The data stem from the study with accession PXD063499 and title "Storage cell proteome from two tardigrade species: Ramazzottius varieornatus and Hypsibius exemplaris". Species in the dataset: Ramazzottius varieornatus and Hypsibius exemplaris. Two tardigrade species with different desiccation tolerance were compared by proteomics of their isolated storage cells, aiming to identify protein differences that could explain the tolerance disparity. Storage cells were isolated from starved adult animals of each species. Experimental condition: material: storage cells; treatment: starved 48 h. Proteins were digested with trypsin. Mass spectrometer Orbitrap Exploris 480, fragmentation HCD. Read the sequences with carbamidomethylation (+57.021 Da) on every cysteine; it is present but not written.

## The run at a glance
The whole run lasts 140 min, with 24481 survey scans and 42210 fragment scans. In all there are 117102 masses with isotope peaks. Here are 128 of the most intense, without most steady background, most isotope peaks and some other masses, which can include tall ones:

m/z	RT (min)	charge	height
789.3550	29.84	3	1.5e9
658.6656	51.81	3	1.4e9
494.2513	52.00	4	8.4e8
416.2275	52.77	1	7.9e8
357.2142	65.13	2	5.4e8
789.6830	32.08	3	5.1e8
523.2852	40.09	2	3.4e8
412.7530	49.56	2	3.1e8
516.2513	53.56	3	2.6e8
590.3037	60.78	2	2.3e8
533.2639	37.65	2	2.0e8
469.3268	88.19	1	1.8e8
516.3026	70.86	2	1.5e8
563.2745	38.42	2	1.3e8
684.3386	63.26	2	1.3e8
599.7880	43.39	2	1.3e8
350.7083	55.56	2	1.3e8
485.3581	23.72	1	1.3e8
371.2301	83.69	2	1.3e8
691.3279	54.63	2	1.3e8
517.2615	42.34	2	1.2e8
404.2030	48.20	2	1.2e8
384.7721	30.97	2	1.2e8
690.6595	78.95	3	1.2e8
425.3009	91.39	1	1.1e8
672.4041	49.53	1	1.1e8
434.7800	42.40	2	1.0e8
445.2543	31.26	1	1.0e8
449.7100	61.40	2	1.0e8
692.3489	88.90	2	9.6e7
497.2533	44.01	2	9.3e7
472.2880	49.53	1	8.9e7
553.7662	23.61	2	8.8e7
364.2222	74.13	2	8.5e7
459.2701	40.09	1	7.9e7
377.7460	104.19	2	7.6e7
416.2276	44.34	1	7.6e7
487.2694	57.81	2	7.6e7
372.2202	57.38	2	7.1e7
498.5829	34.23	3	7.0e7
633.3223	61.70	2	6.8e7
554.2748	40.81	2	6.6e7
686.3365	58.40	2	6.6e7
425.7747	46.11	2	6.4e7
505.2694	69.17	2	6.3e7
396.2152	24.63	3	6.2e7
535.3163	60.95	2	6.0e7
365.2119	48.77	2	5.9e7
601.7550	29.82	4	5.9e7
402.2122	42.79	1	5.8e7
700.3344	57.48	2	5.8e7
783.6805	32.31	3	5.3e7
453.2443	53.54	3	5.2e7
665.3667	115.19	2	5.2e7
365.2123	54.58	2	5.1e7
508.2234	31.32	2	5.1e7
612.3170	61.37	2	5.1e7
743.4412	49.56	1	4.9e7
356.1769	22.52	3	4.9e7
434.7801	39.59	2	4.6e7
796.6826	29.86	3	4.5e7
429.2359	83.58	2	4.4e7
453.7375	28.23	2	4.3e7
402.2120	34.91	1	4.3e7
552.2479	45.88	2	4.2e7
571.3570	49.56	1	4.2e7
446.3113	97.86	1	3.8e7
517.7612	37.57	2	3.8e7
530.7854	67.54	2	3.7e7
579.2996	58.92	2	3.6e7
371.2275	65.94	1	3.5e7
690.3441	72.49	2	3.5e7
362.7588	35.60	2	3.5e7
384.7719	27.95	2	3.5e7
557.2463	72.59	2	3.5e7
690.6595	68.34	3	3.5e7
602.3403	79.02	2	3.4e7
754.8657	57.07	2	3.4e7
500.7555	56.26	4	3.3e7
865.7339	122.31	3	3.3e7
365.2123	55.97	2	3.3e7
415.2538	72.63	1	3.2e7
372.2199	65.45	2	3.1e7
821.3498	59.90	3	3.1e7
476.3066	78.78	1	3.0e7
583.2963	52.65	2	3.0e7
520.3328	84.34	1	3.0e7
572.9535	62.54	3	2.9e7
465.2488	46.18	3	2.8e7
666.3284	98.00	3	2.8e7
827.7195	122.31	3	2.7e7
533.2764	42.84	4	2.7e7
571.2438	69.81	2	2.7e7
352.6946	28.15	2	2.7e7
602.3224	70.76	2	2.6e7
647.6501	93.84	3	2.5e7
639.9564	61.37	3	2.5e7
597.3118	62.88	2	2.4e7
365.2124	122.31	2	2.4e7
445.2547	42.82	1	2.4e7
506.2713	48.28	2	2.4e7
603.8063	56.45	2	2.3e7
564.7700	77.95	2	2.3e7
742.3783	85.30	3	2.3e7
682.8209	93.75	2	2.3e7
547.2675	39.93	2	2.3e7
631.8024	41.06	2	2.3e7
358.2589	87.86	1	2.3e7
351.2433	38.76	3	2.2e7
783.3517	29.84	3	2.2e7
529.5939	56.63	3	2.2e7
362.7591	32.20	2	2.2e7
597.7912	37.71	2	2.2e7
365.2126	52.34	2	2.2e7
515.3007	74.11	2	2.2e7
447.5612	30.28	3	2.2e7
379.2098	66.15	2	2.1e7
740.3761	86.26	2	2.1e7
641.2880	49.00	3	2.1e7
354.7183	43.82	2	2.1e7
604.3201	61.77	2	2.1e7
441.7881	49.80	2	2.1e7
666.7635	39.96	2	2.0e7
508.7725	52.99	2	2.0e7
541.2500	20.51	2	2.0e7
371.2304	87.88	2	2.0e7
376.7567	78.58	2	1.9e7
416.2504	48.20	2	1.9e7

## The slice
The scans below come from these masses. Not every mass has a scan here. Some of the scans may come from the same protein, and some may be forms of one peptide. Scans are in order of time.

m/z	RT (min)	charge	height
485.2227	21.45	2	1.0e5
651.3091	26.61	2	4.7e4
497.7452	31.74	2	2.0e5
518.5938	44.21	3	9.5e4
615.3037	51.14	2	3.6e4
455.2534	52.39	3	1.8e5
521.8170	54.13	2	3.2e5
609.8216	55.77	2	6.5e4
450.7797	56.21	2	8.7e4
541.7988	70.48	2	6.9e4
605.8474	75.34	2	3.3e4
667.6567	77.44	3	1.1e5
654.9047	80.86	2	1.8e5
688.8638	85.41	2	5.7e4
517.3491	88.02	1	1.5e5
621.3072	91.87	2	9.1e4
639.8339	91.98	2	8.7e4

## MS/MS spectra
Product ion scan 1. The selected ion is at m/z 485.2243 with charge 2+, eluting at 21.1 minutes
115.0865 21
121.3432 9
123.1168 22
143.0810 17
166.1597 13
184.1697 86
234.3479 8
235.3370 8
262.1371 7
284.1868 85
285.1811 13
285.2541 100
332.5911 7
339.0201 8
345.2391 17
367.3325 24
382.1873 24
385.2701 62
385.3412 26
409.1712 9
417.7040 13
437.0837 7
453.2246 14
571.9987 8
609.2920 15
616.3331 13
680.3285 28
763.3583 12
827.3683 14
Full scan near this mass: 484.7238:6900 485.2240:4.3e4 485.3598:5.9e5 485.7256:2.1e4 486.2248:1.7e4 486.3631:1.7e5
Potential peptides:
1. AAM(ox)ASLM(ox)DK (confidence 80%)
Ions assigned: 680.33 = y6; 115.09 = a2; 143.08 = b2; 609.29 = y5; 453.22 = parent-CH4SO^2+; 827.37 = y7; 616.33 = y6-CH4SO; 409.17 = y3; 262.14 = y2

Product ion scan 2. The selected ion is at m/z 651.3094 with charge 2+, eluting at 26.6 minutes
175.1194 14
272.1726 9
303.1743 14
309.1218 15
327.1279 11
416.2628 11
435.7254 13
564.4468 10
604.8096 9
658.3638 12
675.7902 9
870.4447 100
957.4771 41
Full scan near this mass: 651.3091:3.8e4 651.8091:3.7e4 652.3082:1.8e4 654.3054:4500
Potential peptides:
1. ESQSPDNQIQR (confidence 99%)
Ions assigned: 870.44 = y7; 957.48 = y8; 175.12 = y1; 303.17 = y2; 435.73 = y7^2+; 658.36 = y5; 416.26 = y3; 327.13 = b3-H2O

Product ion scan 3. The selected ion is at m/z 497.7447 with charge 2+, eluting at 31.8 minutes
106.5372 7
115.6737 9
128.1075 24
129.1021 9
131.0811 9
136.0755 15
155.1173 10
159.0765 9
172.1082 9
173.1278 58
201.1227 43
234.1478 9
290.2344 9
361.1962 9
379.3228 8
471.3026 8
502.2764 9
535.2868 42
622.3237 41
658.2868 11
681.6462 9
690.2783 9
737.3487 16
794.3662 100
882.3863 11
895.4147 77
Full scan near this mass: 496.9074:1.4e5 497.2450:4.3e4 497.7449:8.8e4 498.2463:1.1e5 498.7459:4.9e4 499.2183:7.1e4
Potential peptides:
1. VTGDSPGFSK (confidence 99%)
Ions assigned: 794.37 = y8; 895.41 = y9; 173.13 = a2; 201.12 = b2; 535.29 = y5; 622.32 = y6; 737.35 = y7; 131.08 = int. TG-CO; 234.15 = y2; 159.08 = int. TG; 129.10 = y1-H2O

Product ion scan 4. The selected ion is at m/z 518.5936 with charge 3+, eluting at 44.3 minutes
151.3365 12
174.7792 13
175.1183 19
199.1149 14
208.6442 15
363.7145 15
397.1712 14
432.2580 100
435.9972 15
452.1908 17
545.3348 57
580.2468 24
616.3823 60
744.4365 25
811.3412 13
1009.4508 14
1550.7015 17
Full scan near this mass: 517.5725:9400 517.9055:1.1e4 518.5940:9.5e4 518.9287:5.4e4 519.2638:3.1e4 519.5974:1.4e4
Potential peptides:
1. DQHAQTEQAIASVR (confidence 99%)
Ions assigned: 432.26 = y4; 616.38 = y6; 545.33 = y5; 744.44 = y7; 580.25 = b5; 175.12 = y1; 452.19 = b4; 363.71 = y7-H2O^2+; 1009.45 = b9

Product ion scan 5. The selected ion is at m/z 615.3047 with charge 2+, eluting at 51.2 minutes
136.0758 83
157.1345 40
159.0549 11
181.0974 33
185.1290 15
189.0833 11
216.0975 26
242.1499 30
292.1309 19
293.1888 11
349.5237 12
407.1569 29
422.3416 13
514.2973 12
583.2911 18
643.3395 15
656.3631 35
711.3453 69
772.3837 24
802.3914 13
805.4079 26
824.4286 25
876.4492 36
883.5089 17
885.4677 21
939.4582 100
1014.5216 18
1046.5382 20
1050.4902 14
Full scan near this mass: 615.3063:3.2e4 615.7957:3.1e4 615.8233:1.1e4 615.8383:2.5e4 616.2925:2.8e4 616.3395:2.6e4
Potential peptides:
1. SQEIEEPLER (confidence 90%)
Ions assigned: 216.10 = b2; 772.38 = y6; 885.47 = y7; 643.34 = y5; 514.30 = y4

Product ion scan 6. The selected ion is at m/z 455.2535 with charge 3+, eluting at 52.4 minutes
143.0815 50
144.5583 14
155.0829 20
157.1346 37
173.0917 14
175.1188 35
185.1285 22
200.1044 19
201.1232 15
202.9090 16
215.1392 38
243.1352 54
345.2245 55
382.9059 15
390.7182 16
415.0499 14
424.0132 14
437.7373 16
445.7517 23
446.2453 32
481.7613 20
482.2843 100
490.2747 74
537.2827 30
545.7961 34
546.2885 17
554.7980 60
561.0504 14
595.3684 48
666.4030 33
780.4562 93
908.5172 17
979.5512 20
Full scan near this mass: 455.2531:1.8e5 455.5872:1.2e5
Potential peptides:
1. AALEAQNALHGIR (confidence 99%)
Ions assigned: 482.28 = y4; 780.46 = y7; 490.27 = y9^2+; 554.80 = y10^2+; 345.22 = y3; 243.14 = int. LE; 143.08 = b2; 595.37 = y5; 215.14 = int. LE-CO; 157.13 = int. AL-CO; 175.12 = y1; 545.80 = y10-H2O^2+; 666.40 = y6; 446.25 = y8-NH3^2+; 185.13 = int. AL; 979.55 = y9; 481.76 = y9-NH3^2+; 200.10 = int. AQ; 546.29 = y10-NH3^2+; 908.52 = y8

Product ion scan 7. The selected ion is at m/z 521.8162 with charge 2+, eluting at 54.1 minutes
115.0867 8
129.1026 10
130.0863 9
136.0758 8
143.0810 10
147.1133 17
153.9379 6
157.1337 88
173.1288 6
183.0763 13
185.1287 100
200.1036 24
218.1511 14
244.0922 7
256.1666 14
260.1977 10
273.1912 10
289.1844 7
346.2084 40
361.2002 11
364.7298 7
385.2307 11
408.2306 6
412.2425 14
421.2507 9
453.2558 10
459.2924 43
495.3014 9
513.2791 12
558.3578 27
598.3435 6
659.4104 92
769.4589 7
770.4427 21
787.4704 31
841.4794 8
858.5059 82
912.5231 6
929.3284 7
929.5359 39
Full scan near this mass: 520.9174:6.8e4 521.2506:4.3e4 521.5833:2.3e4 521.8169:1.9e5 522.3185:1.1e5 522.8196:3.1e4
Potential peptides:
1. LAAQTVLGAAK (confidence 99%)
Ions assigned: 185.13 = b2; 659.41 = y7; 157.13 = a2; 858.51 = y9; 459.29 = y5; 346.21 = y4; 929.54 = y10; 787.47 = y8; 558.36 = y6; 200.10 = int. AQ; 770.44 = y8-NH3; 147.11 = y1; 218.15 = y2; 256.17 = b3; 385.23 = y8-H2O^2+; 143.08 = int. AA; 129.10 = y1-H2O; 130.09 = y1-NH3; 841.48 = y9-NH3; 115.09 = int. AA-CO; 769.46 = y8-H2O; 289.18 = y3; 912.52 = y10-NH3

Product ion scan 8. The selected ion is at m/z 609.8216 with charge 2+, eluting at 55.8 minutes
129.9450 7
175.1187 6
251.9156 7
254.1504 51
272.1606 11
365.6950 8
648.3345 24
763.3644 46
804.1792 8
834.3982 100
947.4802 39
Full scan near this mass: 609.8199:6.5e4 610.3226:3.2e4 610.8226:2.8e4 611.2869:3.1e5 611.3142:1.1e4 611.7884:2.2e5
Potential peptides:
1. GTLLADTTAAER (confidence 90%)
Ions assigned: 834.40 = y8; 254.15 = b3-H2O; 763.36 = y7; 947.48 = y9; 648.33 = y6; 272.16 = b3; 175.12 = y1

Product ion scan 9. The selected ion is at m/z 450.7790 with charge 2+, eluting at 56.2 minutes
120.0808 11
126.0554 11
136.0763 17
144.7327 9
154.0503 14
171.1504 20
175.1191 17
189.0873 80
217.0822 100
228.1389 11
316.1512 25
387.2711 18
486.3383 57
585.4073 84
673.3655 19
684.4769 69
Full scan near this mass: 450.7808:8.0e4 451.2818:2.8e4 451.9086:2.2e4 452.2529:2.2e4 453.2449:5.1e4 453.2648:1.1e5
Potential peptides:
1. SEVVVVIR (confidence 99%)
Ions assigned: 217.08 = b2; 585.41 = y5; 189.09 = a2; 684.48 = y6; 486.34 = y4; 316.15 = b3; 387.27 = y3; 175.12 = y1

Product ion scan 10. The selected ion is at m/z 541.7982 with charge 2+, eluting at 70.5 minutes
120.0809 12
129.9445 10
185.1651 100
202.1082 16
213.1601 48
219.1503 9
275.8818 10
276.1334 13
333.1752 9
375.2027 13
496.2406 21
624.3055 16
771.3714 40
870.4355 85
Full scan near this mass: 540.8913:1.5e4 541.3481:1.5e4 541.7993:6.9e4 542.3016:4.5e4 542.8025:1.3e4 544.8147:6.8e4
Potential peptides:
1. VIVFQYADK (confidence 99%)
Ions assigned: 185.17 = a2; 870.44 = y7; 213.16 = b2; 771.37 = y6; 496.24 = y4; 624.31 = y5; 276.13 = int. FQ; 375.20 = int. VFQ; 120.08 = imm(F); 333.18 = y3

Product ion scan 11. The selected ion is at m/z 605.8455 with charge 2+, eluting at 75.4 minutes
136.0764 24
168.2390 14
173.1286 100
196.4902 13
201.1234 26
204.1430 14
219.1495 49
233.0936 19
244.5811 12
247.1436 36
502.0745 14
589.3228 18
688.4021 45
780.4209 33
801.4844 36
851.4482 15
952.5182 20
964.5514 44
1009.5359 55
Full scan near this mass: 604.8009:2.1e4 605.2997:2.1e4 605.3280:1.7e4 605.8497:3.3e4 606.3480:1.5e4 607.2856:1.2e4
Potential peptides:
1. VFYIVGTGVQK (confidence 95%)
Ions assigned: 219.15 = a2; 688.40 = y7; 964.55 = y9; 801.48 = y8; 247.14 = b2; 780.42 = b7; 136.08 = imm(Y); 589.32 = y6

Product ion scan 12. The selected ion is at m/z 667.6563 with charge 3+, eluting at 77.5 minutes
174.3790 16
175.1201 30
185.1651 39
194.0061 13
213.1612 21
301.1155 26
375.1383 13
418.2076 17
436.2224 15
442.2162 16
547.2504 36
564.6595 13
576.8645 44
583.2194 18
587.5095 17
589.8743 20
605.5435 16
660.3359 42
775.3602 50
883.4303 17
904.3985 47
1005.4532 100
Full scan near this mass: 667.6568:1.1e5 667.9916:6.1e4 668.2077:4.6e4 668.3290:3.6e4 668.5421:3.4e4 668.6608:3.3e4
Potential peptides:
1. VLDNAAQNGLTEDLEENR (confidence 99%)
Ions assigned: 1005.45 = y8; 775.36 = y6; 904.40 = y7; 660.34 = y5; 185.17 = a2; 547.25 = y4; 175.12 = y1; 301.12 = int. DNA; 213.16 = b2; 883.43 = b9; 418.21 = y3

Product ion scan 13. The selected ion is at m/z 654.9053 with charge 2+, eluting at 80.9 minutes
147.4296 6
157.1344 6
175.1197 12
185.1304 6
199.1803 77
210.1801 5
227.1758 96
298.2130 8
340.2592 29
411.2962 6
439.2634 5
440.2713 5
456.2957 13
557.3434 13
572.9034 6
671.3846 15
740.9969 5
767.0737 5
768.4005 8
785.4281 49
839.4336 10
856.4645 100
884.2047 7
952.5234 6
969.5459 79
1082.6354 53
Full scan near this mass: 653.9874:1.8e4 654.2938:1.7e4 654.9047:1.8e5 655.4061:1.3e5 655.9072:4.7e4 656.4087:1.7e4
Potential peptides:
1. LIILANNTPALR (confidence 99%)
Ions assigned: 856.46 = y8; 227.18 = b2; 969.55 = y9; 199.18 = a2; 1082.64 = y10; 785.43 = y7; 340.26 = b3; 671.38 = y6; 456.30 = y4; 557.34 = y5; 175.12 = y1; 839.43 = y8-NH3; 768.40 = y7-NH3; 298.21 = int. ILA; 157.13 = int. LA-CO; 185.13 = int. LA; 411.30 = int. IILA; 952.52 = y9-NH3; 439.26 = y4-NH3

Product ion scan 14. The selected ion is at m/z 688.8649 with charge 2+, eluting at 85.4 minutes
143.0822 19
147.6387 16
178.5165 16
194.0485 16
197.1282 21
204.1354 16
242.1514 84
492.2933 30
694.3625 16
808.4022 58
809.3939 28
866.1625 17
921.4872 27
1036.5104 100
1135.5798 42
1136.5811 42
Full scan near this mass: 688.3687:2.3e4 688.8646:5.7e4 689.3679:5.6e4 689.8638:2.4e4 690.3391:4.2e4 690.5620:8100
Potential peptides:
1. AAVVDLNSDVFAR (confidence 99%)
Ions assigned: 1036.51 = y9; 242.15 = b3; 808.40 = y7; 1136.58 = y10 isotope; 1135.58 = y10; 492.29 = y4; 921.49 = y8; 143.08 = b2; 694.36 = y6

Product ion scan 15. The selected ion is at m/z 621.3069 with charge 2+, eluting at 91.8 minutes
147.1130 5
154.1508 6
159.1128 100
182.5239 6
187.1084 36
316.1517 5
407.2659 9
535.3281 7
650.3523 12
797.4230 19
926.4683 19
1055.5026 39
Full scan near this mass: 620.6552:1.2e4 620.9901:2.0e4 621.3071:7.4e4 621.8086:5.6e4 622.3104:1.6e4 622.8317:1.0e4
Potential peptides:
1. SVEEFDQFLK (confidence 99%)
Ions assigned: 159.11 = a2; 1055.50 = y8; 187.11 = b2; 926.47 = y7; 797.42 = y6; 650.35 = y5; 407.27 = y3; 535.33 = y4; 147.11 = y1; 316.15 = b3

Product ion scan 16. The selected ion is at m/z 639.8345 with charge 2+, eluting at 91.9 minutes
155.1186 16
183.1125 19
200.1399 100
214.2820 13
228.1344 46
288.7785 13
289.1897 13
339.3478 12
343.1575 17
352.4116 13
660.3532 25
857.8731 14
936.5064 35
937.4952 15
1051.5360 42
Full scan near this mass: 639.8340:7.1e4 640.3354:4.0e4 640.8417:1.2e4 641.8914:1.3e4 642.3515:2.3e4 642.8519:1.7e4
Potential peptides:
1. NLDYIEELAAK (confidence 80%)
Ions assigned: 200.14 = a2; 228.13 = b2; 1051.54 = y9; 936.51 = y8; 660.35 = y6; 343.16 = b3; 289.19 = y3

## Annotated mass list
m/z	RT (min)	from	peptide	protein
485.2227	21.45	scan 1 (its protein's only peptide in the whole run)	AAM(ox)ASLM(ox)DK (uncertain)	Phytanoyl-CoA dioxygenase domain-containing protein 1 (A0A1W0X2V2), if the peptide is right (rests on one peptide)
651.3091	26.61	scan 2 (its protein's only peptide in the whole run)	ESQSPDNQIQR	Transportin-1 (A0A1W0X872) (rests on one peptide)
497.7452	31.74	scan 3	VTGDSPGFSK	Glutathione S-transferase omega (A0A1W0XE02)
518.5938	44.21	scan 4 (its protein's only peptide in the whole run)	DQHAQTEQAIASVR	Laminin subunit alpha (A0A1W0WHK0) (rests on one peptide)
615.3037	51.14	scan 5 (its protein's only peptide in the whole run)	SQEIEEPLER	DM13 domain-containing protein (A0A9X6NNQ6) (rests on one peptide)
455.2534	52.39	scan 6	AALEAQNALHGIR	Protein alan shepard (A0A1W0WKI2)
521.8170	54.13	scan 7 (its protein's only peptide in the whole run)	LAAQTVLGAAK	Pyrroline-5-carboxylate reductase (A0A1D1VV69) (rests on one peptide)
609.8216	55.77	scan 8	GTLLADTTAAER	DNA damage-binding protein 1 (A0A9X6NIJ7)
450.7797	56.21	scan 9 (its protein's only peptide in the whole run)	SEVVVVIR	Eukaryotic translation initiation factor 2 subunit 1 (A0A1D1VDK2) (rests on one peptide)
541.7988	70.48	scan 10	VIVFQYADK	DNA damage-binding protein 1 (A0A9X6NIJ7)
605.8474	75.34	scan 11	VFYIVGTGVQK	DNA damage-binding protein 1 (A0A9X6NIJ7)
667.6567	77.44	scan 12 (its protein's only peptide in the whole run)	VLDNAAQNGLTEDLEENR	Uncharacterized protein (A0A1W0WZR6) (rests on one peptide)
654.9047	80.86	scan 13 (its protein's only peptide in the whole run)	LIILANNTPALR	Large ribosomal subunit protein eL30 (A0A1D1W442) (rests on one peptide)
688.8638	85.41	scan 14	AAVVDLNSDVFAR	DNA damage-binding protein 1 (A0A9X6NIJ7)
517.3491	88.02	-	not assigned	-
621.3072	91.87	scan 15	SVEEFDQFLK	Glutaredoxin-3 (A0A9X6NGL2)
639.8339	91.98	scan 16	NLDYIEELAAK (uncertain)	Glutathione S-transferase omega (A0A1W0XE02), if the peptide is right

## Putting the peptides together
- Scans 8, 10, 11 and 14: 4 peptides of DNA damage-binding protein 1 (BV898_19171, A0A9X6NIJ7). These scans cover residues 599-611, 850-860, 871-879 and 1032-1043 of its 1161 residues.